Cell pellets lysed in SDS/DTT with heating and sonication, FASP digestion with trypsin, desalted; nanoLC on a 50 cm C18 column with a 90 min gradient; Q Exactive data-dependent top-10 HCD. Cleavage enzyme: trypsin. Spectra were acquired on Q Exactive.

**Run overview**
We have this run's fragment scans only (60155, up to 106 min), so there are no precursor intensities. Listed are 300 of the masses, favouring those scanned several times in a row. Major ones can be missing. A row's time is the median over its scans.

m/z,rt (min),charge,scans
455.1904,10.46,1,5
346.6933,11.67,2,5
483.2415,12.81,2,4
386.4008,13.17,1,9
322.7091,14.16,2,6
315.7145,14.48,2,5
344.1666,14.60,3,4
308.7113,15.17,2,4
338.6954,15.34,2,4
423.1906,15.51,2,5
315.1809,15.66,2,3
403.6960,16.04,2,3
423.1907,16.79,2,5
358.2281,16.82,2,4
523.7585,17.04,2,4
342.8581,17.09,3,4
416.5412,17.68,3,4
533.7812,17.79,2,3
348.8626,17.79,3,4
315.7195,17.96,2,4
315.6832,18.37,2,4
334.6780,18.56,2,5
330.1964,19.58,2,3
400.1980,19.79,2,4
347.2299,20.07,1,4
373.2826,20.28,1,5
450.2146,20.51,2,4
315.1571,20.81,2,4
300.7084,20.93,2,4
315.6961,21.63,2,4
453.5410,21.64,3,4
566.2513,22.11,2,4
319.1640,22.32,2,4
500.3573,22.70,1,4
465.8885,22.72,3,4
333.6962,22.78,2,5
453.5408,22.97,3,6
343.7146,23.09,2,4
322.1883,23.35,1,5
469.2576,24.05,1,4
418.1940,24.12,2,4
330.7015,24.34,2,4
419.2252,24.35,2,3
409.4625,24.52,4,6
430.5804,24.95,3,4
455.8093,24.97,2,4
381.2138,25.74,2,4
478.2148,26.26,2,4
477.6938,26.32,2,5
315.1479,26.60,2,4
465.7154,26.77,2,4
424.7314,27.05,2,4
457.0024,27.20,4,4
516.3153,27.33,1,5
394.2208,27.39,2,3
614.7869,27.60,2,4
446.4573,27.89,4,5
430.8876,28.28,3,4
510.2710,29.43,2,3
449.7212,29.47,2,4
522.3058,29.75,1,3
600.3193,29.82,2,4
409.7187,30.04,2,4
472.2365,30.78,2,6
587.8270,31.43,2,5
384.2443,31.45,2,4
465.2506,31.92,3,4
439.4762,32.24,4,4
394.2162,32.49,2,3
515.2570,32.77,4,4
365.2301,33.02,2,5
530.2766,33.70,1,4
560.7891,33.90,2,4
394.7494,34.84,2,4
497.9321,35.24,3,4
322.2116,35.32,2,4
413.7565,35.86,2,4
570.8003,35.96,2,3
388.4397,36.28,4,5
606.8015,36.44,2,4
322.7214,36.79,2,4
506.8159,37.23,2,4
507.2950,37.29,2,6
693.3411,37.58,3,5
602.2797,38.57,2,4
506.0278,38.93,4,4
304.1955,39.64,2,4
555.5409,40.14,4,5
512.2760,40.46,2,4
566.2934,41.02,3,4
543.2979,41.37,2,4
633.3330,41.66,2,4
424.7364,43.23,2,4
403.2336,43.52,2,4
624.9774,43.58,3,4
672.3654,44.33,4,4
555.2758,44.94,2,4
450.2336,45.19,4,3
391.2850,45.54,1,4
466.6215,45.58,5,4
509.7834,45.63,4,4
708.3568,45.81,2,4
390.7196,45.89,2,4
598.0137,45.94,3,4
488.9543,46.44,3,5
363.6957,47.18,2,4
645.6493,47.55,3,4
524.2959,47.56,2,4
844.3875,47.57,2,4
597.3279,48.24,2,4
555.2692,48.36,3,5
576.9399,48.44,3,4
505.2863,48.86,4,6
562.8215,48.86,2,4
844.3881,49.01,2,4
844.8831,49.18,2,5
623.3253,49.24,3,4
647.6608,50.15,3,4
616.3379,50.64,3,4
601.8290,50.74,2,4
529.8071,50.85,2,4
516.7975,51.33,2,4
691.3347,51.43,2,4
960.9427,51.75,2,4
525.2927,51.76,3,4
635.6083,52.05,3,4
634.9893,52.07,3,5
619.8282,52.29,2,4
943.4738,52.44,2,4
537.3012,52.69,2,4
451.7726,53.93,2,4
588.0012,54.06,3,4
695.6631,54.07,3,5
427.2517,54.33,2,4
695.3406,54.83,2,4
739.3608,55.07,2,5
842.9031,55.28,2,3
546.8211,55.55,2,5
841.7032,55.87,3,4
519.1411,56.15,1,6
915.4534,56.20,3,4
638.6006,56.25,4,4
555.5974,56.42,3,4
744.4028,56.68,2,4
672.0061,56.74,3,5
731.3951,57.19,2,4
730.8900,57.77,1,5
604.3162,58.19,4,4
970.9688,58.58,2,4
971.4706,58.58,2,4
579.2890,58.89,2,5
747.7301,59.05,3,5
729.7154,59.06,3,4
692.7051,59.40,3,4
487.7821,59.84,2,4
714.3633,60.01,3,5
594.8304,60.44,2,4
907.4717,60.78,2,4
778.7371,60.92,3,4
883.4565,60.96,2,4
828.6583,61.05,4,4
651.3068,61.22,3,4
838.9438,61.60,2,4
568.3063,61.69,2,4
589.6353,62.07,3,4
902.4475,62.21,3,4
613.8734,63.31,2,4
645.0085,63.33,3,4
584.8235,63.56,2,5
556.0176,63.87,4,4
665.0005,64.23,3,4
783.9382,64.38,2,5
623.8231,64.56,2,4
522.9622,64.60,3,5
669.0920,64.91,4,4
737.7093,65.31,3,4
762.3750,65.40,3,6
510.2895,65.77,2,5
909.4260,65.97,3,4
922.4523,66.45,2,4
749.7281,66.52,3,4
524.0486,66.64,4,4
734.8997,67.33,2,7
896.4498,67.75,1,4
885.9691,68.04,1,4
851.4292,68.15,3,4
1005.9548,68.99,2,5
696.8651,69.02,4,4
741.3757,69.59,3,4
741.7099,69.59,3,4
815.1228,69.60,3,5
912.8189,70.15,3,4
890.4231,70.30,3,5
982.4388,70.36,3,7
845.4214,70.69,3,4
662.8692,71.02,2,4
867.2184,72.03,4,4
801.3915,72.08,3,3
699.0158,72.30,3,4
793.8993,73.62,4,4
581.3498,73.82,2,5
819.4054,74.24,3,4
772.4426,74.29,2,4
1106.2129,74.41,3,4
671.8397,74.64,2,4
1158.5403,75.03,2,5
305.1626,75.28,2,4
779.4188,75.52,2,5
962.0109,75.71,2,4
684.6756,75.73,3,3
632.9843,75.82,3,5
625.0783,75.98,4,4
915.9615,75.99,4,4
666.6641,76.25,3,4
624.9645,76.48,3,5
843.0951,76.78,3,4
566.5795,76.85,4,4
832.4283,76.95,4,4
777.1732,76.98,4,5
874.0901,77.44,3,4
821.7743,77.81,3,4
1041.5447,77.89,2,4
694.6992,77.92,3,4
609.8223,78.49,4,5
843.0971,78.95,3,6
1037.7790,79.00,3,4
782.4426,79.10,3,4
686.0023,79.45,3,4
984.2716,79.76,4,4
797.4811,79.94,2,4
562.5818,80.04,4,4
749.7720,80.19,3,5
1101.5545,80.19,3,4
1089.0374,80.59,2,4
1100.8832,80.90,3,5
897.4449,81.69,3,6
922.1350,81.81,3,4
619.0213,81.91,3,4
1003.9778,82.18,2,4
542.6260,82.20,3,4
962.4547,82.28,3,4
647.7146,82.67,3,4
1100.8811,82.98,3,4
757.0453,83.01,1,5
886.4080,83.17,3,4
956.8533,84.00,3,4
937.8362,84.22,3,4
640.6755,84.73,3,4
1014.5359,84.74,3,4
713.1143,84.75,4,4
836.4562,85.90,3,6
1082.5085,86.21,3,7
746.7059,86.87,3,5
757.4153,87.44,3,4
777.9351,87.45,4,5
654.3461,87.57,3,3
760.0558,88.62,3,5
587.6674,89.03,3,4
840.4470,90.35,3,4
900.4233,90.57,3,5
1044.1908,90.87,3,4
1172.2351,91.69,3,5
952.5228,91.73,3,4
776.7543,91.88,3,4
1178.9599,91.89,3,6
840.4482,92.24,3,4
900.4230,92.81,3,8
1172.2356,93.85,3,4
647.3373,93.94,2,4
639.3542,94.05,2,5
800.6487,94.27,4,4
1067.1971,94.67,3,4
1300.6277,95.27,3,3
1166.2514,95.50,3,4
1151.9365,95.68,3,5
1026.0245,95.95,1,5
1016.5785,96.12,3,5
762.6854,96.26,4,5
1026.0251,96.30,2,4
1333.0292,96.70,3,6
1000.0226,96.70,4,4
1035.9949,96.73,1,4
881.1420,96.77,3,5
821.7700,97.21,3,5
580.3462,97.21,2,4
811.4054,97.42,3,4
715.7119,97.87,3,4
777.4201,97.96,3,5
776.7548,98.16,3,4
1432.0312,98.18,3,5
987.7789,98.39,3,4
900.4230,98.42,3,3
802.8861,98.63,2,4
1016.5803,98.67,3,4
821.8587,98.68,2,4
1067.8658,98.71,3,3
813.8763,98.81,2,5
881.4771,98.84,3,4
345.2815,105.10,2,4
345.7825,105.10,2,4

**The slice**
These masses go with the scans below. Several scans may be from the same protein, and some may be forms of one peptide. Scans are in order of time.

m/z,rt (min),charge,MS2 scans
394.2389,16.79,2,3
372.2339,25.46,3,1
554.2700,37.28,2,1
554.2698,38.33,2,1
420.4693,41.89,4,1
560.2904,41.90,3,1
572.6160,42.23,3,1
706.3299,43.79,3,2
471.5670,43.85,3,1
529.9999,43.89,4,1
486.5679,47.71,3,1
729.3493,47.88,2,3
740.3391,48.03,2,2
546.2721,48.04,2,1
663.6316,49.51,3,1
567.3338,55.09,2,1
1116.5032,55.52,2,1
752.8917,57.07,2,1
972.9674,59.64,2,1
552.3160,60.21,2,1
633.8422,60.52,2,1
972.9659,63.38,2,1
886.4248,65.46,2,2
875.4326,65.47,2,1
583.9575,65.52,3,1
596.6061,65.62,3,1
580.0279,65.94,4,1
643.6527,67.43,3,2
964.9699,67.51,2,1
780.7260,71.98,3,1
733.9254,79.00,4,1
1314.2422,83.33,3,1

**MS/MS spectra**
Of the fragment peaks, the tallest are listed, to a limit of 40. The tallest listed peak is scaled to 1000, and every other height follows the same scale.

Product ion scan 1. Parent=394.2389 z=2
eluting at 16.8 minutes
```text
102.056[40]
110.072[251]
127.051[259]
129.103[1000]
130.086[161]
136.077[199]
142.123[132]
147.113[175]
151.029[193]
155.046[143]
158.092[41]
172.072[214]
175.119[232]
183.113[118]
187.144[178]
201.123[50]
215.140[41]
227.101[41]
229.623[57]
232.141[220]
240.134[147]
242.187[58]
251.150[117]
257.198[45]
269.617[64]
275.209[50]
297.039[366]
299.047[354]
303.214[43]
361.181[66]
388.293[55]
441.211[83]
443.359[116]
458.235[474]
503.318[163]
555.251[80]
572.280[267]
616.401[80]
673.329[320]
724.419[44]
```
Hits:
1) GNIDLKK 99%
Source protein: Tyrosine phenol-lyase (tpl, A0A0B7GY79, Treponema phagedenis)
Matched peaks: 129.103 = y1-18, 172.072 = b2, 147.113 = y1, 503.318 = y4, 130.086 = y1-17, 155.046 = b2-17, 616.401 = y5, 388.293 = y3, 275.209 = y2, 257.198 = y2-18
Likely interfering peptide: ITNPEGR/2 at m/z 393.71, with 175.119 = y1, 215.140 = b2, 232.141 = y2, 361.181 = y3, 458.235 = y4, 572.280 = y5, 673.329 = y6

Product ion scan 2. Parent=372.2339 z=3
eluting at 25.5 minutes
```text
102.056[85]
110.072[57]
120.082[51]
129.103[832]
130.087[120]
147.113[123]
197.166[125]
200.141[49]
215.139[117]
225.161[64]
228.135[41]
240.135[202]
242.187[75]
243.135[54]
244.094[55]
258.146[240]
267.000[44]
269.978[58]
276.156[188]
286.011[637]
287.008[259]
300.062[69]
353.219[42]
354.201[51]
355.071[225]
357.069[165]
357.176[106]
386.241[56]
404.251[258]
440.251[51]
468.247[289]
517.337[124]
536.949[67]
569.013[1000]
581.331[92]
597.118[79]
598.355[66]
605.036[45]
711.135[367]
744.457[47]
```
Hits:
1) KLENLIKEK 99%
Source protein: Tyrosine phenol-lyase (tpl, A0A0B7GY79, Treponema phagedenis)
Matched peaks: 129.103 = y1-18, 468.247 = b4-17, 404.251 = y3, 258.146 = y2-18, 276.156 = y2, 517.337 = y4, 147.113 = y1, 130.087 = y1-17, 357.176 = internal LEN, 581.331 = b5-17, 102.056 = immonium E, 242.187 = b2, 598.355 = b5, 225.161 = b2-17, 386.241 = y3-18, 354.201 = b3-17, 744.457 = y6, 353.219 = b3-18

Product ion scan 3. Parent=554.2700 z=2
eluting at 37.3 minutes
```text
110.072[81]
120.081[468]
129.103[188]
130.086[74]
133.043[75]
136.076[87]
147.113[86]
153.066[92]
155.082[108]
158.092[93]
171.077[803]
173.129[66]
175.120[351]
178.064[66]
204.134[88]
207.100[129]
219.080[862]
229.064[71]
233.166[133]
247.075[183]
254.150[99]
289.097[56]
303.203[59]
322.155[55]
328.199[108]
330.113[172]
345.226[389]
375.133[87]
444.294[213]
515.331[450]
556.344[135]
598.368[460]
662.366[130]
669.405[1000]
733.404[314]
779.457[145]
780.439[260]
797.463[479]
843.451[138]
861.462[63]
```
Hits:
1) DMQAM[Oxidation]AVGLR 99%
Source protein: Tyrosine phenol-lyase (tpl, A0A0B7GY79, Treponema phagedenis)
Matched peaks: 669.405 = y7-64, 219.080 = a2, 797.463 = y8-64, 598.368 = y6-64, 515.331 = y5, 345.226 = y3, 175.120 = y1, 733.404 = y7, 444.294 = y4, 247.075 = b2, 662.366 = y6, 328.199 = y3-17, 158.092 = y1-17, 375.133 = b3, 229.064 = b2-18, 861.462 = y8

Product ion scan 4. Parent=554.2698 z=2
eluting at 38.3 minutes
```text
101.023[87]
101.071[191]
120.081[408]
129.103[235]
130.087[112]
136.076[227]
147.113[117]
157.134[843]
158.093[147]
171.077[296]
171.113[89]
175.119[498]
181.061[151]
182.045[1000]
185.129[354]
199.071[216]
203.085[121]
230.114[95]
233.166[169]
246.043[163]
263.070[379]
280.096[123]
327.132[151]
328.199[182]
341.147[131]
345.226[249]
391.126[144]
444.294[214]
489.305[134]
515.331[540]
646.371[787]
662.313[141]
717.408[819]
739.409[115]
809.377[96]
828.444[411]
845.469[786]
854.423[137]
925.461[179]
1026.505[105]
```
The same precursor as scan 3. A modification may sit on another residue here, which would move the fragments between the two sites. Shared peaks include that scan's y1, y3, y4 and y5.
Hits:
1) DM[Oxidation]QAMAVGLR 99%
Source protein: Tyrosine phenol-lyase (tpl, A0A0B7GY79, Treponema phagedenis)
Matched peaks: 717.408 = y7, 646.371 = y6, 845.469 = y8, 515.331 = y5, 175.119 = y1, 828.444 = y8-17, 263.070 = b2, 345.226 = y3, 199.071 = b2-64, 444.294 = y4, 101.071 = immonium Q, 328.199 = y3-17, 327.132 = b3-64, 158.093 = y1-17, 391.126 = b3, 203.085 = internal AM, 171.113 = internal AV

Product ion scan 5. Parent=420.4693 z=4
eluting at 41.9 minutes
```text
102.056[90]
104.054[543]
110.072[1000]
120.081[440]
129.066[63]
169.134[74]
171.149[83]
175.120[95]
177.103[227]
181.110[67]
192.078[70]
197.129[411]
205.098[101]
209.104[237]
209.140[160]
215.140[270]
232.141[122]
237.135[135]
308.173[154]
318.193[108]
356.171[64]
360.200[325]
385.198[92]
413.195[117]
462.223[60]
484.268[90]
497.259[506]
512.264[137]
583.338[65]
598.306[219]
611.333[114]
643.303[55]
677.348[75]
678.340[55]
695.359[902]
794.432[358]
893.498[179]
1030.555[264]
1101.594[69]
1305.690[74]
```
Hits:
1) ELMGFAHVVPTHQGR 99%
Source protein: Tyrosine phenol-lyase (tpl, A0A0B7GY79, Treponema phagedenis)
Matched peaks: 110.072 = immonium H, 695.359 = y6, 104.054 = immonium M, 497.259 = y4, 120.081 = immonium F, 197.129 = internal VP, 794.432 = y7, 360.200 = y3, 215.140 = a2, 1030.555 = y9, 209.104 = internal AH, 177.103 = internal GF-28, 598.306 = y5, 893.498 = y8, 209.140 = internal HV-28, 308.173 = internal AHV, 237.135 = internal HV, 232.141 = y2, 413.195 = internal GFAH, 205.098 = internal GF, 175.120 = y1, 102.056 = a1, 677.348 = y6-18, 1305.690 = y12, 169.134 = internal VP-28, 1101.594 = y10, 181.110 = internal AH-28, 356.171 = internal FAH, 678.340 = y6-17

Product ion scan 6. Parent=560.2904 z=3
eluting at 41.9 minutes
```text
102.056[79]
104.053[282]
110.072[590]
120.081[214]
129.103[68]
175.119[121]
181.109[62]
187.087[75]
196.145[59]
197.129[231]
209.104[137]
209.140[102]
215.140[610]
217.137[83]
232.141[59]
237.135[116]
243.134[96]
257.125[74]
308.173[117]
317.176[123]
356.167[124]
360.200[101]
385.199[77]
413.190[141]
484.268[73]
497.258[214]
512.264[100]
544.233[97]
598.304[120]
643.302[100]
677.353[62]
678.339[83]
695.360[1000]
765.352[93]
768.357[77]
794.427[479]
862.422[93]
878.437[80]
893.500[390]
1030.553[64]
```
The same neutral mass as scan 5, in a different charge state and at about the same time. The peaks in common include that scan's y2, y3, y4, y5, y6, y7, y8 and y9.
Hits:
1) ELMGFAHVVPTHQGR 99%
Source protein: Tyrosine phenol-lyase (tpl, A0A0B7GY79, Treponema phagedenis)
Matched peaks: 695.360 = y6, 215.140 = a2, 110.072 = immonium H, 794.427 = y7, 893.500 = y8, 104.053 = immonium M, 197.129 = internal VP, 120.081 = immonium F, 497.258 = y4, 413.190 = b4-18, 209.104 = internal AH, 356.167 = b3-18, 175.119 = y1, 598.304 = y5, 308.173 = internal AHV, 237.135 = internal HV, 209.140 = internal HV-28, 360.200 = y3, 243.134 = b2, 678.339 = y6-17, 102.056 = a1, 768.357 = b7-18, 1030.553 = y9, 677.353 = y6-18, 181.109 = internal AH-28, 232.141 = y2

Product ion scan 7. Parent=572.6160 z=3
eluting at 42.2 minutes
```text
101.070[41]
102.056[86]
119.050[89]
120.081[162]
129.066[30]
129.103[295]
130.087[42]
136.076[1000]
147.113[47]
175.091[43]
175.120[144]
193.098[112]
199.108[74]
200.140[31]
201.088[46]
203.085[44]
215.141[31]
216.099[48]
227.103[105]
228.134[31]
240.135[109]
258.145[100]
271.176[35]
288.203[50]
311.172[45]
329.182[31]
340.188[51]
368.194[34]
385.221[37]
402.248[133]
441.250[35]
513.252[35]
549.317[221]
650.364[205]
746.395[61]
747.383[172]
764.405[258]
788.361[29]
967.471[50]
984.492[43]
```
Hits:
1) EKAMAEAGYNTFNLR as its M+1 isotope 99%
Source protein: Tyrosine phenol-lyase (tpl, A0A0B7GY79, Treponema phagedenis)
Matched peaks: 136.076 = immonium Y, 764.405 = y6, 549.317 = y4, 650.364 = y5, 747.383 = y6-17, 120.081 = immonium F, 175.120 = y1, 402.248 = y3, 240.135 = b2-18, 258.145 = b2, 102.056 = a1, 746.395 = y6-18, 288.203 = y2, 967.471 = y8-17, 216.099 = internal NT, 201.088 = internal AE, 311.172 = b3-18, 203.085 = internal AM, 175.091 = internal AM-28, 984.492 = y8, 101.070 = internal AG-28, 385.221 = y3-17, 271.176 = y2-17, 513.252 = b5-18, 200.140 = internal KA, 329.182 = b3, 228.134 = internal NL, 129.066 = internal AG, 788.361 = b8

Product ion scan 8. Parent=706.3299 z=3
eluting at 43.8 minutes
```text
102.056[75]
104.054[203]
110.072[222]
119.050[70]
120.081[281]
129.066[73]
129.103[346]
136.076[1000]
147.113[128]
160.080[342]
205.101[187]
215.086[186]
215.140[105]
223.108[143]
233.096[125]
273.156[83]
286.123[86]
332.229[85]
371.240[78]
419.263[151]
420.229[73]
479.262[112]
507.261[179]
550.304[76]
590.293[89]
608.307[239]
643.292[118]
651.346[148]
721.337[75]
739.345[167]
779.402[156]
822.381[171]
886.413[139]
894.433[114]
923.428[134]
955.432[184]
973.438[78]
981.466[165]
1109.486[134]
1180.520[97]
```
Hits:
1) EIVHEMFSYSDGATMSGKK 99%
Source protein: Tyrosine phenol-lyase (tpl, A0A0B7GY79, Treponema phagedenis)
Matched peaks: 136.076 = immonium Y, 129.103 = y1-18, 120.081 = immonium F, 608.307 = b5, 110.072 = immonium H, 104.054 = immonium M, 955.432 = b8-18, 739.345 = b6, 981.466 = y10, 779.402 = y8, 419.263 = y4, 651.346 = y6, 886.413 = b7, 147.113 = y1, 894.433 = y9, 479.262 = b4, 215.140 = a2, 590.293 = b5-18, 332.229 = y3, 273.156 = internal SGK, 973.438 = b8, 550.304 = y5, 721.337 = b6-18, 102.056 = a1, 129.066 = internal GA
Likely interfering peptide: MTAGETWESC[Carbamidomethyl]IK/2 at m/z 706.82, with 233.096 = b2, 420.229 = y3, 507.261 = y4, 822.381 = y6, 923.428 = y7

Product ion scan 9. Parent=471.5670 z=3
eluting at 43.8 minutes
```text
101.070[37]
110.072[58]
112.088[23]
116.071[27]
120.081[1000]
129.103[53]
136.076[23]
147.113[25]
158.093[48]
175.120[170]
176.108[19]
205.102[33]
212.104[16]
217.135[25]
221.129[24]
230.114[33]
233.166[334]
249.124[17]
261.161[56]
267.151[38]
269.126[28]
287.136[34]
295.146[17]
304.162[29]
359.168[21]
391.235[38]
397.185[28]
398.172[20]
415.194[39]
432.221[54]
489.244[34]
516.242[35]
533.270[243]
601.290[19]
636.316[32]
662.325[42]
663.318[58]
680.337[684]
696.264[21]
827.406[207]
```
Hits:
1) DEAHDAGLNVPFK 90%
Source protein: Tyrosine phenol-lyase (tpl, A0A0B7GY79, Treponema phagedenis)
Matched peaks: 120.081 = immonium F, 110.072 = immonium H, 129.103 = y1-18, 391.235 = y3, 147.113 = y1, 696.264 = b7

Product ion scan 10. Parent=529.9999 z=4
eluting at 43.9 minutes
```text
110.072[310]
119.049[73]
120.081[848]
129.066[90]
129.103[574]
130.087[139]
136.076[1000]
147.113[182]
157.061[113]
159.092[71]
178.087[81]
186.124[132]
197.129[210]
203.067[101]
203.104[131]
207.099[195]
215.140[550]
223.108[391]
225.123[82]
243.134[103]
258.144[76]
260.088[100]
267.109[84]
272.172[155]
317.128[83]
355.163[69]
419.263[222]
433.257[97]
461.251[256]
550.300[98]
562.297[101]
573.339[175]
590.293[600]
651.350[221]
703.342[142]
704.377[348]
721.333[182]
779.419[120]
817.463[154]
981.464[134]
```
Same neutral mass as scan 8, at another charge and at about the same time. The peaks in common include scan 8's y1, y4, y5, y6, y8 and y10.
Hits:
1) EIVHEMFSYSDGATMSGKK 90%
Source protein: Tyrosine phenol-lyase (tpl, A0A0B7GY79, Treponema phagedenis)
Matched peaks: 136.076 = immonium Y, 120.081 = immonium F, 590.293 = b5-18, 129.103 = y1-18, 215.140 = a2, 704.377 = y7-18, 110.072 = immonium H, 461.251 = b4-18, 419.263 = y4, 651.350 = y6, 147.113 = y1, 721.333 = b6-18, 130.087 = y1-17, 981.464 = y10, 186.124 = internal GK, 779.419 = y8, 243.134 = b2, 203.067 = internal SD, 260.088 = internal SDG, 550.300 = y5, 129.066 = internal GA, 267.109 = internal HE, 225.123 = b2-18

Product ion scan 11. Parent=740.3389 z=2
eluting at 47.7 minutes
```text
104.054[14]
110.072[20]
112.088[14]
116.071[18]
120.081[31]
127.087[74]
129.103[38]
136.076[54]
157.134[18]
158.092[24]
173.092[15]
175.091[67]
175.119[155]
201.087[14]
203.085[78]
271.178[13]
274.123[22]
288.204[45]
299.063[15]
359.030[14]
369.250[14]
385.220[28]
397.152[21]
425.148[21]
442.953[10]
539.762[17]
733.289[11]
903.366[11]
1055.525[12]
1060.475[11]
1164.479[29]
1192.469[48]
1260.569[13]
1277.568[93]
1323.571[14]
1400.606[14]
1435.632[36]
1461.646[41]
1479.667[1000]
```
Hits:
1) AMAEAGYNTFNLR with a sodium ion in place of a proton (+21.982 Da); the site is not settled 40%
Source protein: Tyrosine phenol-lyase (tpl, A0A0B7GY79, Treponema phagedenis), if the peptide is right
Matched peaks: 1479.667 = parent, 175.119 = y1, 203.085 = b2, 175.091 = a2, 136.076 = immonium Y, 1192.469 = b11, 288.204 = y2, 120.081 = immonium F, 1164.479 = a11, 385.220 = y3-17, 158.092 = y1-17, 274.123 = b3, 397.152 = a4, 425.148 = b4, 112.088 = immonium R-17, 104.054 = immonium M, 271.178 = y2-17, 1260.569 = y11-17, 1055.525 = y9

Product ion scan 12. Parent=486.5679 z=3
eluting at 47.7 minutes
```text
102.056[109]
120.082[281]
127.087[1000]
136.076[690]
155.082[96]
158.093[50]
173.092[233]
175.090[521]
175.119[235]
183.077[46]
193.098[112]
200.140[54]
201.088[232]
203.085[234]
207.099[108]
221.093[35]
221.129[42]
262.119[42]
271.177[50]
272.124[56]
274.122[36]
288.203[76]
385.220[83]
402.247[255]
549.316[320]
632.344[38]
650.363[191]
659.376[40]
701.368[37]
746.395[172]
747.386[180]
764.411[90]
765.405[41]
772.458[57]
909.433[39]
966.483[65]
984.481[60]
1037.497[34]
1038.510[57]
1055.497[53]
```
Hits:
1) AMAEAGYNTFNLR 99%
Source protein: Tyrosine phenol-lyase (tpl, A0A0B7GY79, Treponema phagedenis)
Matched peaks: 136.076 = immonium Y, 175.090 = a2, 549.316 = y4, 120.082 = immonium F, 402.247 = y3, 175.119 = y1, 203.085 = b2, 173.092 = internal AE-28, 201.088 = internal AE, 650.363 = y5, 747.386 = y6-17, 746.395 = y6-18, 193.098 = internal GY-28, 102.056 = immonium E, 764.411 = y6, 385.220 = y3-17, 288.203 = y2, 966.483 = y8-18, 1038.510 = y9-17, 272.124 = internal AEA, 158.093 = y1-17, 271.177 = y2-17, 183.077 = internal AE-18, 262.119 = internal FN, 274.122 = b3, 221.093 = internal GY

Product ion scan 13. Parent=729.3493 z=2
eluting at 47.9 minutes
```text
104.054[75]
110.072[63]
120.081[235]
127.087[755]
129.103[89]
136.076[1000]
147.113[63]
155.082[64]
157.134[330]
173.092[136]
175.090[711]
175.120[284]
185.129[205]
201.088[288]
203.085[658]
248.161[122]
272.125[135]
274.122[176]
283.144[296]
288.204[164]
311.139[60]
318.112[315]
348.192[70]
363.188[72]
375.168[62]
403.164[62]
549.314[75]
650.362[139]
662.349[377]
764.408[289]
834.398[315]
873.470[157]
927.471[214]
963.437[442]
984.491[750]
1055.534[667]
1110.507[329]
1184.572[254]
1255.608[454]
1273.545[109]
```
The same neutral mass as scan 12, in a different charge state and at about the same time. Recurring here: scan 12's b2, b3, y1, y2, y4, y5 and y6.
Hits:
1) AMAEAGYNTFNLR 99%
Source protein: Tyrosine phenol-lyase (tpl, A0A0B7GY79, Treponema phagedenis)
Matched peaks: 136.076 = immonium Y, 984.491 = y8, 175.090 = a2, 1055.534 = y9, 203.085 = b2, 1255.608 = y11, 764.408 = y6, 201.088 = internal AE, 175.120 = y1, 1184.572 = y10, 120.081 = immonium F, 927.471 = y7, 274.122 = b3, 288.204 = y2, 650.362 = y5, 173.092 = internal AE-28, 272.125 = internal AEA, 549.314 = y4, 104.054 = immonium M, 403.164 = b4, 375.168 = a4
Likely interfering peptide: AIYFEGDSGTELR/2 at m/z 729.35, with 185.129 = b2, 348.192 = b3, 662.349 = y6, 834.398 = y8, 963.437 = y9, 1110.507 = y10

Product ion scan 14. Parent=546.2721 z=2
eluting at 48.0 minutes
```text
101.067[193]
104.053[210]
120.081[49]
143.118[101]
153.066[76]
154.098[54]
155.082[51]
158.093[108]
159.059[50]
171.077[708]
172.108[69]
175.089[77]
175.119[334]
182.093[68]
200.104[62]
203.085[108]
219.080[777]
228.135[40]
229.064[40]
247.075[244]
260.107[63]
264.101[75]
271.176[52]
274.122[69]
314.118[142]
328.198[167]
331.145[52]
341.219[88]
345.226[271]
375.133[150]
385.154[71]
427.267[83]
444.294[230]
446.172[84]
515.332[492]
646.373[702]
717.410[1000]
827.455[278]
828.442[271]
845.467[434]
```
Relative to scan 4, the neutral mass is about 16.00 Da lighter. The peaks in common include scan 4's y1, y3, y4, y5, y6, y7 and y8. Moved by the same mass: that scan's b2 to 247.075, b3 to 375.133.
Hits:
1) DMQAMAVGLR 99%
Source protein: Tyrosine phenol-lyase (tpl, A0A0B7GY79, Treponema phagedenis)
Matched peaks: 717.410 = y7, 219.080 = a2, 646.373 = y6, 515.332 = y5, 845.467 = y8, 175.119 = y1, 345.226 = y3, 828.442 = y8-17, 247.075 = b2, 444.294 = y4, 104.053 = immonium M, 328.198 = y3-17, 375.133 = b3, 158.093 = y1-17, 203.085 = internal AM, 341.219 = internal AVGL, 446.172 = b4, 427.267 = y4-17, 175.089 = internal AM-28, 172.108 = internal QA-28, 274.122 = internal AMA, 260.107 = internal MQ, 200.104 = internal QA, 271.176 = y2-17, 331.145 = internal MQA, 229.064 = b2-18, 228.135 = internal AVG

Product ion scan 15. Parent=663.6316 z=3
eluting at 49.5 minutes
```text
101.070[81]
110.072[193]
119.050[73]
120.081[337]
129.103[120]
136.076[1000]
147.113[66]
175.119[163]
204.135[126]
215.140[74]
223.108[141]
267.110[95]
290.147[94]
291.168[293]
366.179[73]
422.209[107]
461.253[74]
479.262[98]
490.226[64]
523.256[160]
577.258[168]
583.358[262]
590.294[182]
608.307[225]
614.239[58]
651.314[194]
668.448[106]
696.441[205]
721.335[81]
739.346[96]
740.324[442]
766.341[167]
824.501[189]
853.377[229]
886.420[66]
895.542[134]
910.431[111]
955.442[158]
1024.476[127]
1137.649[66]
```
Against scan 8, this peptide measures about 128.09 Da lighter. Recurring here: that scan's b4, b5, b6, b7 and y1. Moved by the same mass: scan 8's y3 to 204.135 (y2 here), y4 to 291.168 (y3 here), y5 to 422.209 (y4 here), y6 to 523.256 (y5 here), y8 to 651.314 (y7 here).
Hits:
1) EIVHEMFSYSDGATMSGK 99%
Source protein: Tyrosine phenol-lyase (tpl, A0A0B7GY79, Treponema phagedenis)
Matched peaks: 136.076 = immonium Y, 120.081 = immonium F, 291.168 = y3, 853.377 = y9, 608.307 = b5, 651.314 = y7, 110.072 = immonium H, 590.294 = b5-18, 766.341 = y8, 523.256 = y5, 955.442 = b8-18, 204.135 = y2, 129.103 = y1-18, 422.209 = y4, 479.262 = b4, 739.346 = b6, 267.110 = internal HE, 721.335 = b6-18, 215.140 = a2, 461.253 = b4-18, 366.179 = internal VHE, 147.113 = y1, 886.420 = b7
Likely interfering peptide: LRELAIQAANGIYSAEDR/3 at m/z 664.02, with 175.119 = y1, 290.147 = y2, 490.226 = y4, 577.258 = y5, 583.358 = b5, 696.441 = b6, 740.324 = y6, 824.501 = b7, 895.542 = b8, 910.431 = y8, 1024.476 = y9, 1137.649 = b11

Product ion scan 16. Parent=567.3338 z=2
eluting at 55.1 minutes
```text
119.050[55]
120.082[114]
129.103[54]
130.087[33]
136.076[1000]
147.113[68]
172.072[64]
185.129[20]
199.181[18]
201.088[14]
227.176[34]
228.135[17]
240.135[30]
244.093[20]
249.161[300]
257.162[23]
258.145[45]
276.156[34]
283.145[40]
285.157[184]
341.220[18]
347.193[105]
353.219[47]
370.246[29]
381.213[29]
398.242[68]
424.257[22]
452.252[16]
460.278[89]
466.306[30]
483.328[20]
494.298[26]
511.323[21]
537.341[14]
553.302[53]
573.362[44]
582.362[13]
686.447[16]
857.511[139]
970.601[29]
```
Hits:
1) YLGNLLLAEK 99%
Source protein: Tyrosine phenol-lyase (tpl, A0A0B7GY79, Treponema phagedenis)
Matched peaks: 136.076 = immonium Y, 249.161 = a2, 285.157 = internal LGN, 857.511 = y8, 347.193 = y3, 460.278 = y4, 398.242 = internal LGNL, 147.113 = y1, 172.072 = internal GN, 129.103 = y1-18, 258.145 = y2-18, 573.362 = y5, 227.176 = internal LL, 276.156 = y2, 130.087 = y1-17, 970.601 = y9, 185.129 = internal LA, 199.181 = internal LL-28, 341.220 = internal NLL, 228.135 = internal NL, 686.447 = y6, 201.088 = internal AE

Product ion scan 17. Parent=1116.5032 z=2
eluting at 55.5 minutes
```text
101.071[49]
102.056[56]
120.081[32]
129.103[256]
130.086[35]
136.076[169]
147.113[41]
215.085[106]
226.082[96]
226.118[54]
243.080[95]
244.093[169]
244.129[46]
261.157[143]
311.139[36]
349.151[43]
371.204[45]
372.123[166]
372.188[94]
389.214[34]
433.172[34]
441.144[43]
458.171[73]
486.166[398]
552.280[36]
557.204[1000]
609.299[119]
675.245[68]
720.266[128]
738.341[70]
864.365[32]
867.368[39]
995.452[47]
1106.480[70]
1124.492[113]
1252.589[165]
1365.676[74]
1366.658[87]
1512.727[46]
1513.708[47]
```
Hits:
1) C[Pyro-carbamidomethyl]VENAYFIKEQEEGYQNK 75%
Source protein: Tyrosine phenol-lyase (tpl, A0A0B7GY79, Treponema phagedenis), if the peptide is right
Matched peaks: 557.204 = b5, 486.166 = b4, 129.103 = y1-18, 136.076 = immonium Y, 244.093 = internal EN, 372.123 = b3, 1252.589 = y10, 261.157 = y2, 720.266 = b6, 609.299 = y5, 1124.492 = y9, 215.085 = a2, 226.082 = internal EN-18, 243.080 = b2, 372.188 = y3-17, 1365.676 = y11, 458.171 = a4, 1106.480 = y9-18, 738.341 = y6, 102.056 = immonium E, 101.071 = immonium Q, 995.452 = y8, 244.129 = y2-17, 1512.727 = y12, 371.204 = y3-18, 349.151 = internal NAY, 147.113 = y1, 552.280 = y4, 311.139 = internal YF, 130.086 = y1-17, 389.214 = y3, 120.081 = immonium F

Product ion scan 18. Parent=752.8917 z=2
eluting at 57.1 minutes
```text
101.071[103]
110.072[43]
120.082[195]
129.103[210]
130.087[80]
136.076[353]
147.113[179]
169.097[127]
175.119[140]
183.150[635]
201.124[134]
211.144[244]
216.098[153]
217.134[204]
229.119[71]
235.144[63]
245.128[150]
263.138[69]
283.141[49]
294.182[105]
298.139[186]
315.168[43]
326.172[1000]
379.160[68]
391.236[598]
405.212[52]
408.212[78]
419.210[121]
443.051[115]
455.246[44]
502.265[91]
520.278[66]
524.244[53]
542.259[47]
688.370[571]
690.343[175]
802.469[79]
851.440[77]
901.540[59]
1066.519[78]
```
Hits:
1) PLDLSQYPAEPFK 99%
Source protein: Tyrosine phenol-lyase (tpl, A0A0B7GY79, Treponema phagedenis)
Matched peaks: 326.172 = b3, 183.150 = a2, 391.236 = y3, 688.370 = y6, 136.076 = immonium Y, 211.144 = b2, 129.103 = y1-18, 217.134 = internal PF-28, 120.082 = immonium F, 298.139 = internal PAE, 147.113 = y1, 216.098 = internal SQ, 245.128 = internal PF, 201.124 = internal LS, 169.097 = internal PA, 294.182 = y2, 101.071 = immonium Q, 502.265 = y4-18, 130.087 = y1-17, 1066.519 = y9, 851.440 = y7, 229.119 = internal LD, 379.160 = internal SQY, 520.278 = y4, 542.259 = internal PAEPF

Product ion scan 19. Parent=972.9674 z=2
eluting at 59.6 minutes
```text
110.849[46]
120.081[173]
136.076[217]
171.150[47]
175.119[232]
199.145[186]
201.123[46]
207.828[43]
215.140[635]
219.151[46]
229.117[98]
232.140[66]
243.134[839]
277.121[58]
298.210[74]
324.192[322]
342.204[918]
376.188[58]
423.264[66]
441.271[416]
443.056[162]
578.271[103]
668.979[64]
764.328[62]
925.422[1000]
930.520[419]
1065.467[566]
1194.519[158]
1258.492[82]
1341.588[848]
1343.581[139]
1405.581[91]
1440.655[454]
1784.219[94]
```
Hits:
1) EIVVVFEGM[Oxidation]PSYGGMTGR 90%
Source protein: Tyrosine phenol-lyase (tpl, A0A0B7GY79, Treponema phagedenis)
Matched peaks: 925.422 = y9, 342.204 = b3, 1341.588 = y13-64, 243.134 = b2, 215.140 = a2, 1440.655 = y14-64, 441.271 = b4, 324.192 = b3-18, 175.119 = y1, 136.076 = immonium Y, 199.145 = internal VV, 120.081 = immonium F, 1194.519 = y12-64, 578.271 = y6, 1405.581 = y13, 298.210 = internal VVV, 423.264 = b4-18, 232.140 = y2, 277.121 = internal FE, 376.188 = internal VFE, 171.150 = internal VV-28

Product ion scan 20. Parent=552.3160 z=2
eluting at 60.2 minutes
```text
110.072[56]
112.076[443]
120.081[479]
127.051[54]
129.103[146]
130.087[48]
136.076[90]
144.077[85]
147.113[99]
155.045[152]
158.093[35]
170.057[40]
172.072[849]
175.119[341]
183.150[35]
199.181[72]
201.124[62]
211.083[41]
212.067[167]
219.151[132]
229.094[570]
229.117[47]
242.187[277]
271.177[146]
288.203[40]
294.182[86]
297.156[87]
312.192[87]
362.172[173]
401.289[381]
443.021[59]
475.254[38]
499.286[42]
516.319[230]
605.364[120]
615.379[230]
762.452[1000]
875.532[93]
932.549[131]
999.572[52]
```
Hits:
1) NGGIFVDIIR 99%
Source protein: Tyrosine phenol-lyase (tpl, A0A0B7GY79, Treponema phagedenis)
Matched peaks: 762.452 = y6, 172.072 = b2, 229.094 = b3, 120.081 = immonium F, 401.289 = y3, 175.119 = y1, 516.319 = y4, 615.379 = y5, 362.172 = internal FVD, 212.067 = b3-17, 155.045 = b2-17, 271.177 = y2-17, 932.549 = y8, 875.532 = y7, 144.077 = a2, 201.124 = internal DI-28, 229.117 = internal DI, 499.286 = y4-17, 211.083 = b3-18, 288.203 = y2, 475.254 = internal IFVD, 158.093 = y1-17

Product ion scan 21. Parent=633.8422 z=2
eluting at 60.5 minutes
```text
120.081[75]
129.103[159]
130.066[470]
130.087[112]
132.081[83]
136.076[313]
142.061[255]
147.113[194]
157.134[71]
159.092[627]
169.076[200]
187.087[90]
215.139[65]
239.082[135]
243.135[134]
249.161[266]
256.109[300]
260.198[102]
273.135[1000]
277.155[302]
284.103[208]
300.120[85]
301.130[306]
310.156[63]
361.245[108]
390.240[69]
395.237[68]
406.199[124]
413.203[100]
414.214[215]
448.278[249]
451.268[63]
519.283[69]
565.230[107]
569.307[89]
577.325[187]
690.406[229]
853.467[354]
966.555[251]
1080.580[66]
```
Hits:
1) NWLYLESTIK 99%
Source protein: Tyrosine phenol-lyase (tpl, A0A0B7GY79, Treponema phagedenis)
Matched peaks: 273.135 = a2, 159.092 = immonium W, 853.467 = y7, 136.076 = immonium Y, 301.130 = b2, 277.155 = internal LY, 249.161 = internal LY-28, 966.555 = y8, 448.278 = y4, 690.406 = y6, 414.214 = b3, 284.103 = b2-17, 147.113 = y1, 577.325 = y5, 129.103 = y1-18, 243.135 = internal LE, 406.199 = internal YLE, 130.087 = y1-17, 361.245 = y3, 260.198 = y2, 390.240 = internal LYL, 519.283 = internal LYLE, 215.139 = internal TI

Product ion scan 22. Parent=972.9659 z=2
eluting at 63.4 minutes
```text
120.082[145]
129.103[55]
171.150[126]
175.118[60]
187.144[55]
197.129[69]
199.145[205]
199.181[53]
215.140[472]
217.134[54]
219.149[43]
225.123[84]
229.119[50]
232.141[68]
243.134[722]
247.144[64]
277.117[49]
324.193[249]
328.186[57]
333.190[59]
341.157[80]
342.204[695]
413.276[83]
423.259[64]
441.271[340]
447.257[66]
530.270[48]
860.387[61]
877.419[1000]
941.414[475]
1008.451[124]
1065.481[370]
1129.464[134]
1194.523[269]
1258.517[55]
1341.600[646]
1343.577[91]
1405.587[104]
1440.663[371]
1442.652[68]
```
The same precursor as scan 19, but 4 min later. A modification may sit on another residue here, which would move the fragments between the two sites. The peaks in common include scan 19's b2, b3, b4, y1, y2 and y13.
Hits:
1) EIVVVFEGMPSYGGM[Oxidation]TGR 98%
Source protein: Tyrosine phenol-lyase (tpl, A0A0B7GY79, Treponema phagedenis)
Matched peaks: 877.419 = y9-64, 243.134 = b2, 342.204 = b3, 941.414 = y9, 215.140 = a2, 1440.663 = y14-64, 1065.481 = y11-64, 441.271 = b4, 1194.523 = y12-64, 324.193 = b3-18, 199.145 = internal VV, 120.082 = immonium F, 1129.464 = y11, 171.150 = internal VV-28, 1008.451 = y10-64, 1405.587 = y13, 225.123 = b2-18, 413.276 = a4, 232.141 = y2, 247.144 = internal VF, 423.259 = b4-18, 175.118 = y1, 333.190 = y3, 1258.517 = y12, 277.117 = internal FE, 530.270 = y6-64, 219.149 = internal VF-28

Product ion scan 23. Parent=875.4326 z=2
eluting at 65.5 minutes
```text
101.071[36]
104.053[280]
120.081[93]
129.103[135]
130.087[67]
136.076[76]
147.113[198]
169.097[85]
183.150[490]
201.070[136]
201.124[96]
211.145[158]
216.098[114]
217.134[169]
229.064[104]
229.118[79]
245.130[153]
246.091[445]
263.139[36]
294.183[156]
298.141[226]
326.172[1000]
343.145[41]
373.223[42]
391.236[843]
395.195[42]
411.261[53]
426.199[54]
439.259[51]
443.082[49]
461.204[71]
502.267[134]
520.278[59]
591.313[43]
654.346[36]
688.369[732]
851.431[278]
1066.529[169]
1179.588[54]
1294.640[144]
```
Compared with scan 18, the neutral mass is about 245.08 Da heavier. Recurring here: scan 18's y1, y2, y3, y4, y6, y7 and y9.
Hits:
1) MNPLDLSQYPAEPFK 99%
Source protein: Tyrosine phenol-lyase (tpl, A0A0B7GY79, Treponema phagedenis)
Matched peaks: 326.172 = internal PLD, 391.236 = y3, 688.369 = y6, 183.150 = internal PL-28, 246.091 = b2, 104.053 = immonium M, 851.431 = y7, 298.141 = internal PAE, 147.113 = y1, 217.134 = internal PF-28, 1066.529 = y9, 211.145 = internal PL, 294.183 = y2, 245.130 = internal PF, 1294.640 = y11, 129.103 = y1-18, 502.267 = y4-18, 216.098 = internal SQ, 229.064 = b2-17, 201.124 = internal LS, 120.081 = immonium F, 169.097 = internal PA, 229.118 = internal LD, 136.076 = immonium Y, 461.204 = internal YPAE, 130.087 = y1-17, 520.278 = y4, 439.259 = internal PLDL, 591.313 = y5, 373.223 = y3-18, 395.195 = internal PAEP, 343.145 = b3, 101.071 = immonium Q, 654.346 = internal PLDLSQ

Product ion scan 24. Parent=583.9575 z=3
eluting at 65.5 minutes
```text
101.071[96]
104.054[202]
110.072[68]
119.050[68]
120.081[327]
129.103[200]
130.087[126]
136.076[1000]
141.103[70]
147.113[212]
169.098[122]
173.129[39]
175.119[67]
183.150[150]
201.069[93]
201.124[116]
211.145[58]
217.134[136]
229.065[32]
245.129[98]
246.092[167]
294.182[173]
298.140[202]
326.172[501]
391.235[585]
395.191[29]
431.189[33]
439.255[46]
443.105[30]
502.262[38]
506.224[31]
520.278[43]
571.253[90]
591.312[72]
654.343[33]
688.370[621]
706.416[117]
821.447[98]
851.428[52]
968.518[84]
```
The same neutral mass as scan 23, at another charge and at about the same time. Shared peaks include that scan's b2, y1, y2, y3, y4, y5, y6 and y7.
Hits:
1) MNPLDLSQYPAEPFK 99%
Source protein: Tyrosine phenol-lyase (tpl, A0A0B7GY79, Treponema phagedenis)
Matched peaks: 136.076 = immonium Y, 688.370 = y6, 391.235 = y3, 326.172 = internal PLD, 120.081 = immonium F, 147.113 = y1, 298.140 = internal PAE, 104.054 = immonium M, 129.103 = y1-18, 294.182 = y2, 246.092 = b2, 183.150 = internal PL-28, 217.134 = internal PF-28, 130.087 = y1-17, 169.098 = internal PA, 201.124 = internal LS, 245.129 = internal PF, 101.071 = immonium Q, 571.253 = b5, 591.312 = y5, 141.103 = internal PA-28, 211.145 = internal PL, 851.428 = y7, 439.255 = internal PLDL, 520.278 = y4, 173.129 = internal LS-28, 502.262 = y4-18, 654.343 = internal PLDLSQ, 229.065 = b2-17, 395.191 = internal PAEP

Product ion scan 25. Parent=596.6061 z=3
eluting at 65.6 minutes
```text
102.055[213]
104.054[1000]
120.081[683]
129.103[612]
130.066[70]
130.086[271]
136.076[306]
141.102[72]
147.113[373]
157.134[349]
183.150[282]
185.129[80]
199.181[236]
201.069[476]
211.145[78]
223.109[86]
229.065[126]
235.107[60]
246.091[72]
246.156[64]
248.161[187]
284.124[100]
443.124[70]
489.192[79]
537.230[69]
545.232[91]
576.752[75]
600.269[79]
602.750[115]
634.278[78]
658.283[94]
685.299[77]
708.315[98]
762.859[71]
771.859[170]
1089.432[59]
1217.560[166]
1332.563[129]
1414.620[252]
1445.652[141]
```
Hits:
1) MNPLDLSQYPAEPFK + a calcium ion in place of two protons (+37.947 Da) (site open) 40%
Source protein: Tyrosine phenol-lyase (tpl, A0A0B7GY79, Treponema phagedenis), if the peptide is right
Matched peaks: 104.054 = immonium M, 120.081 = immonium F, 129.103 = y1-18, 147.113 = y1, 136.076 = immonium Y, 183.150 = internal PL-28, 130.086 = y1-17, 771.859 = y13^2+, 1217.560 = y10, 1445.652 = y12, 1332.563 = y11, 229.065 = b2-17, 708.315 = y6-18, 658.283 = y11-17^2+, 600.269 = y10-18^2+, 211.145 = internal PL, 246.091 = b2, 762.859 = y13-18^2+

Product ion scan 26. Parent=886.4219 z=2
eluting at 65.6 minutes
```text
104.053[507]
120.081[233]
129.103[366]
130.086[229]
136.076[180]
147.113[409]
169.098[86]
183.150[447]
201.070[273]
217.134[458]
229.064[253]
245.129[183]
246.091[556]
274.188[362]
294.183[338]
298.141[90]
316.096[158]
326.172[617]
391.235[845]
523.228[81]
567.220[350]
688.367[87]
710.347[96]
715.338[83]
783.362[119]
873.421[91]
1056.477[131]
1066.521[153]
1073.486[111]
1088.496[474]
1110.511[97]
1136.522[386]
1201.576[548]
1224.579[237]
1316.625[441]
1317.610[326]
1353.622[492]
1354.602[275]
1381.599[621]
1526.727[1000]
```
Against scan 24, this peptide measures about 21.98 Da heavier. Recurring here: scan 24's b2, y1, y2 and y3. Shifted by that mass: scan 24's y6 to 710.347, y7 to 873.421.
Hits:
1) MNPLDLSQYPAEPFK with a sodium ion in place of a proton (+21.982 Da); the site is not settled 90%
Source protein: Tyrosine phenol-lyase (tpl, A0A0B7GY79, Treponema phagedenis)
Matched peaks: 1526.727 = y13, 391.235 = y3, 1381.599 = b12, 326.172 = internal PLD, 246.091 = b2, 1201.576 = y10, 104.053 = immonium M, 1088.496 = y9, 217.134 = internal PF-28, 1316.625 = y11, 147.113 = y1, 129.103 = y1-18, 294.183 = y2, 229.064 = b2-17, 120.081 = immonium F, 130.086 = y1-17, 245.129 = internal PF, 136.076 = immonium Y, 710.347 = y6, 873.421 = y7, 169.098 = internal PA

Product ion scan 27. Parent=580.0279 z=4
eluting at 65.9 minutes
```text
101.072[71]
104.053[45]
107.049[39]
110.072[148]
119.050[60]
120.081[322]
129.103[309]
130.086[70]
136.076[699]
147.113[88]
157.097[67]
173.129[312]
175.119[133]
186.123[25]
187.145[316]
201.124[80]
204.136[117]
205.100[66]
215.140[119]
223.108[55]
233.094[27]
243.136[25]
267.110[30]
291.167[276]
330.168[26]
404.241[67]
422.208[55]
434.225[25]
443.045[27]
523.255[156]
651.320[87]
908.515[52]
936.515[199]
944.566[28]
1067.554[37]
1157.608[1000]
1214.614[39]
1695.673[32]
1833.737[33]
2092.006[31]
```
Against scan 15, this peptide measures about 328.21 Da heavier. The peaks in common include that scan's y1, y2, y3, y4, y5 and y7. Moved by the same mass: that scan's b5 to 936.515 (b8 here), b6 to 1067.554 (b9 here), b7 to 1214.614 (b10 here).
Hits:
1) SIKEIVHEMFSYSDGATMSGK 99%
Source protein: Tyrosine phenol-lyase (tpl, A0A0B7GY79, Treponema phagedenis)
Matched peaks: 136.076 = immonium Y, 120.081 = immonium F, 173.129 = a2, 129.103 = y1-18, 291.167 = y3, 936.515 = b8, 523.255 = y5, 110.072 = immonium H, 215.140 = internal EI-28, 204.136 = y2, 147.113 = y1, 651.320 = y7, 201.124 = b2, 130.086 = y1-17, 404.241 = b7^2+, 205.100 = internal TM-28, 422.208 = y4, 908.515 = a8, 104.053 = immonium M, 1214.614 = b10, 1067.554 = b9, 267.110 = internal HE, 233.094 = internal TM, 186.123 = y2-18, 243.136 = internal EI

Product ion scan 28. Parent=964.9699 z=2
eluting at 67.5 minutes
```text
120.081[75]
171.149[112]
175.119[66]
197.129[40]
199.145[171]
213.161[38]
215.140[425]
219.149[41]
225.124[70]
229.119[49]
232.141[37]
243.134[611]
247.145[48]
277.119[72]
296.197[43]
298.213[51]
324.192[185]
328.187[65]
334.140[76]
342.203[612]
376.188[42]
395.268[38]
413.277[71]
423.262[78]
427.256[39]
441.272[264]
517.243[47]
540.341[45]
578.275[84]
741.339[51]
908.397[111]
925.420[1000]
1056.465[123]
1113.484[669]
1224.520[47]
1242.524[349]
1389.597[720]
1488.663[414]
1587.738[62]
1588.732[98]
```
Against scan 22, this peptide measures about 15.99 Da lighter. The peaks in common include that scan's b2, b3, b4, y1 and y2. Shifted by that mass: that scan's y9 to 925.420, y11 to 1113.484, y12 to 1242.524, y13 to 1389.597.
Hits:
1) EIVVVFEGMPSYGGMTGR 99%
Source protein: Tyrosine phenol-lyase (tpl, A0A0B7GY79, Treponema phagedenis)
Matched peaks: 925.420 = y9, 1389.597 = y13, 1113.484 = y11, 342.203 = b3, 243.134 = b2, 215.140 = a2, 1488.663 = y14, 1242.524 = y12, 441.272 = b4, 324.192 = b3-18, 199.145 = internal VV, 1056.465 = y10, 171.149 = internal VV-28, 908.397 = y9-17, 1588.732 = y15 isotope, 578.275 = y6, 423.262 = b4-18, 334.140 = internal FEG, 120.081 = immonium F, 277.119 = internal FE, 413.277 = a4, 225.124 = b2-18, 175.119 = y1, 1587.738 = y15, 741.339 = y7, 298.213 = internal VVV, 247.145 = internal VF, 1224.520 = y12-18, 540.341 = b5, 376.188 = internal VFE, 219.149 = internal VF-28, 213.161 = internal IV, 232.141 = y2

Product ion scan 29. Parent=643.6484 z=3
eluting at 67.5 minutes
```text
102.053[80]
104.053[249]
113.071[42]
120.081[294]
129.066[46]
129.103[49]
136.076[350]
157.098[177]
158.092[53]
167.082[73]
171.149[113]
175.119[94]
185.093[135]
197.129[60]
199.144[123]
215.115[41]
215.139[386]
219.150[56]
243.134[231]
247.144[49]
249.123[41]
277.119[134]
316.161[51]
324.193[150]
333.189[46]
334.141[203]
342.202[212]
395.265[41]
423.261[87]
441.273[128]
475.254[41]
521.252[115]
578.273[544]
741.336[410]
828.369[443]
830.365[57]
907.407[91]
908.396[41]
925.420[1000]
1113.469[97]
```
The same neutral mass as scan 28, in a different charge state and at about the same time. The peaks in common include that scan's b2, b3, b4, y1, y6, y7 and y9.
Hits:
1) EIVVVFEGMPSYGGMTGR 99%
Source protein: Tyrosine phenol-lyase (tpl, A0A0B7GY79, Treponema phagedenis)
Matched peaks: 925.420 = y9, 578.273 = y6, 828.369 = y8, 741.336 = y7, 215.139 = a2, 136.076 = immonium Y, 120.081 = immonium F, 104.053 = immonium M, 243.134 = b2, 342.202 = b3, 334.141 = internal FEG, 157.098 = internal PS-28, 324.193 = b3-18, 185.093 = internal PS, 277.119 = internal FE, 441.273 = b4, 199.144 = internal VV, 521.252 = y5, 171.149 = internal VV-28, 175.119 = y1, 907.407 = y9-18, 423.261 = b4-18, 102.053 = a1, 167.082 = internal PS-18, 219.150 = internal VF-28, 158.092 = y1-17, 316.161 = y3-17, 247.144 = internal VF, 333.189 = y3, 908.396 = y9-17, 215.115 = y2-17, 475.254 = internal VVFE, 249.123 = internal FE-28

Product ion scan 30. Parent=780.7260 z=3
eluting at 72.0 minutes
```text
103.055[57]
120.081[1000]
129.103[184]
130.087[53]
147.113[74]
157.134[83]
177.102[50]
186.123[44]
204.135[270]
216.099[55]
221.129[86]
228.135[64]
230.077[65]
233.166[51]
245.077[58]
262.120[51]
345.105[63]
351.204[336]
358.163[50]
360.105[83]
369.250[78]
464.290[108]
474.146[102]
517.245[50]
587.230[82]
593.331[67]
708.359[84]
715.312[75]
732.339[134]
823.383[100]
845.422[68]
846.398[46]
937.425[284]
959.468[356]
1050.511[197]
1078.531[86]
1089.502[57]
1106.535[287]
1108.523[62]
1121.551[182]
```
Hits:
1) KDC[Carbamidomethyl]ITNIGGFLALNDDELFGK 99%
Source protein: Tyrosine phenol-lyase (tpl, A0A0B7GY79, Treponema phagedenis)
Matched peaks: 120.081 = immonium F, 959.468 = b9, 351.204 = y3, 1106.535 = b10, 937.425 = y8, 204.135 = y2, 1050.511 = y9, 129.103 = y1-18, 1121.551 = y10, 732.339 = b6, 464.290 = y4, 474.146 = internal NDDE, 823.383 = y7, 708.359 = y6, 360.105 = internal DDE, 715.312 = b6-17, 147.113 = y1, 845.422 = b7, 593.331 = y5, 230.077 = internal ND, 228.135 = internal NI, 345.105 = internal NDD, 245.077 = internal DE, 1089.502 = b10-17, 216.099 = internal TN, 130.087 = y1-17, 262.120 = internal GGF, 517.245 = b4, 358.163 = internal DEL, 186.123 = y2-18

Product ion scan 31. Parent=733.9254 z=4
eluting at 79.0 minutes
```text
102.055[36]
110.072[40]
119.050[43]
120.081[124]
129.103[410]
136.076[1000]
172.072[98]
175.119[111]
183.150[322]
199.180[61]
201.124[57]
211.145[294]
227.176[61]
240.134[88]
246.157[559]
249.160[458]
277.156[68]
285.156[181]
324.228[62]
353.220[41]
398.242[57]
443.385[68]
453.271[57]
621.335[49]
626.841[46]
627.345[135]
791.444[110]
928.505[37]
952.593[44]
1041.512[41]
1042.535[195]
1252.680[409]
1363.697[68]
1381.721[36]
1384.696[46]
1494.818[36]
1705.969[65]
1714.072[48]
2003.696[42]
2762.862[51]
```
Hits:
1) YLGNLLLAEKIPIIEPIGGHAVFLDAR 90%
Source protein: Tyrosine phenol-lyase (tpl, A0A0B7GY79, Treponema phagedenis)
Matched peaks: 136.076 = immonium Y, 246.157 = y2, 249.160 = a2, 1252.680 = y12, 183.150 = internal IP-28, 211.145 = internal IP, 1042.535 = y10, 285.156 = internal LGN, 120.081 = immonium F, 175.119 = y1, 791.444 = y7, 172.072 = internal GN, 1363.697 = y13-18, 277.156 = b2, 324.228 = internal IPI, 227.176 = internal LL, 199.180 = internal LL-28, 453.271 = internal PIIE, 398.242 = internal LGNL, 621.335 = y5, 626.841 = y12^2+, 110.072 = immonium H, 928.505 = y8, 1381.721 = y13, 1494.818 = y14, 102.055 = immonium E

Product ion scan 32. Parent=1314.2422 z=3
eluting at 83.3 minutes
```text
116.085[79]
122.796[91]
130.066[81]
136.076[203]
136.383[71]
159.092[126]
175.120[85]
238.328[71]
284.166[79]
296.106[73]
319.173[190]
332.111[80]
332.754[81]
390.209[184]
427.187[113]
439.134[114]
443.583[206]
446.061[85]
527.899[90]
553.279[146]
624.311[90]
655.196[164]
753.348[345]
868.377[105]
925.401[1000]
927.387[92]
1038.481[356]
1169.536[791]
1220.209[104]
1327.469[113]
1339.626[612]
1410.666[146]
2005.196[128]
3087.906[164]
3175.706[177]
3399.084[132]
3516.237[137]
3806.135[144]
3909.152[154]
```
Hits:
1) SEDC[Carbamidomethyl]YIDLLTDSGTNAMSDQQWAGIMIGDEAYAGSR 90%
Source protein: Tyrosine phenol-lyase (tpl, A0A0B7GY79, Treponema phagedenis)
Matched peaks: 925.401 = y9, 1169.536 = y11, 1339.626 = y13, 1038.481 = y10, 753.348 = y7, 136.076 = immonium Y, 319.173 = y3, 390.209 = y4, 655.196 = b5, 553.279 = y5, 1410.666 = y14, 159.092 = immonium W, 868.377 = y8, 624.311 = y6, 175.120 = y1, 332.111 = b3

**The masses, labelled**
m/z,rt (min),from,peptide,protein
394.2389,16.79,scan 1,GNIDLKK,tpl
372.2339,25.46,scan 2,KLENLIKEK,tpl
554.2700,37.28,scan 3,DMQAM[Oxidation]AVGLR,tpl
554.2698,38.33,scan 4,DM[Oxidation]QAMAVGLR,tpl
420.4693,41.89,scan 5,ELMGFAHVVPTHQGR,tpl
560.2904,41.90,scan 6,ELMGFAHVVPTHQGR,tpl
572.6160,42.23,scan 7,EKAMAEAGYNTFNLR as its M+1 isotope,tpl
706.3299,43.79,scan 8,EIVHEMFSYSDGATMSGKK,tpl
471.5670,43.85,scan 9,DEAHDAGLNVPFK,tpl
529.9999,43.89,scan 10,EIVHEMFSYSDGATMSGKK,tpl
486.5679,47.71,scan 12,AMAEAGYNTFNLR,tpl
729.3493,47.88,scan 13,AMAEAGYNTFNLR,tpl
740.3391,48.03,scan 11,AMAEAGYNTFNLR with a sodium ion in place of a proton (+21.982 Da); the site is not settled (only a guess),"tpl, if the peptide is right"
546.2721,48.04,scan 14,DMQAMAVGLR,tpl
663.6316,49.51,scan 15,EIVHEMFSYSDGATMSGK,tpl
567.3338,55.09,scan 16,YLGNLLLAEK,tpl
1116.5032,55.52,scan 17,C[Pyro-carbamidomethyl]VENAYFIKEQEEGYQNK (uncertain),"tpl, if the peptide is right"
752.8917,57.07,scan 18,PLDLSQYPAEPFK,tpl
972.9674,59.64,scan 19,EIVVVFEGM[Oxidation]PSYGGMTGR,tpl
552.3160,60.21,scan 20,NGGIFVDIIR,tpl
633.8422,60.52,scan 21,NWLYLESTIK,tpl
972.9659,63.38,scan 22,EIVVVFEGMPSYGGM[Oxidation]TGR,tpl
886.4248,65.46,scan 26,"MNPLDLSQYPAEPFK and a sodium ion in place of a proton (+21.982 Da), position not fixed by the fragments",tpl
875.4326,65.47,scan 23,MNPLDLSQYPAEPFK,tpl
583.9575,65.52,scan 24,MNPLDLSQYPAEPFK,tpl
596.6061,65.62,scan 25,"MNPLDLSQYPAEPFK plus a calcium ion in place of two protons (+37.947 Da), site not determined (only a guess)","tpl, if the peptide is right"
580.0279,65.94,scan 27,SIKEIVHEMFSYSDGATMSGK,tpl
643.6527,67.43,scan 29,EIVVVFEGMPSYGGMTGR,tpl
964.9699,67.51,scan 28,EIVVVFEGMPSYGGMTGR,tpl
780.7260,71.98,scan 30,KDC[Carbamidomethyl]ITNIGGFLALNDDELFGK,tpl
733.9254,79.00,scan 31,YLGNLLLAEKIPIIEPIGGHAVFLDAR,tpl
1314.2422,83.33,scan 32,SEDC[Carbamidomethyl]YIDLLTDSGTNAMSDQQWAGIMIGDEAYAGSR,tpl

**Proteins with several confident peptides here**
- Scans 1, 2, 3, 4, 5, 6, 7, 8, 9, 10, 12, 13, 14, 15, 16, 18, 19, 20, 21, 22, 23, 24, 26, 27, 28, 29, 30, 31 and 32: 19 peptides of Tyrosine phenol-lyase (tpl, A0A0B7GY79, Treponema phagedenis). These scans cover residues 1-15, 31-106, 139-176, 242-283, 286-313 and 330-356 of its 463 residues. Scans 11, 17 and 25 may belong here too.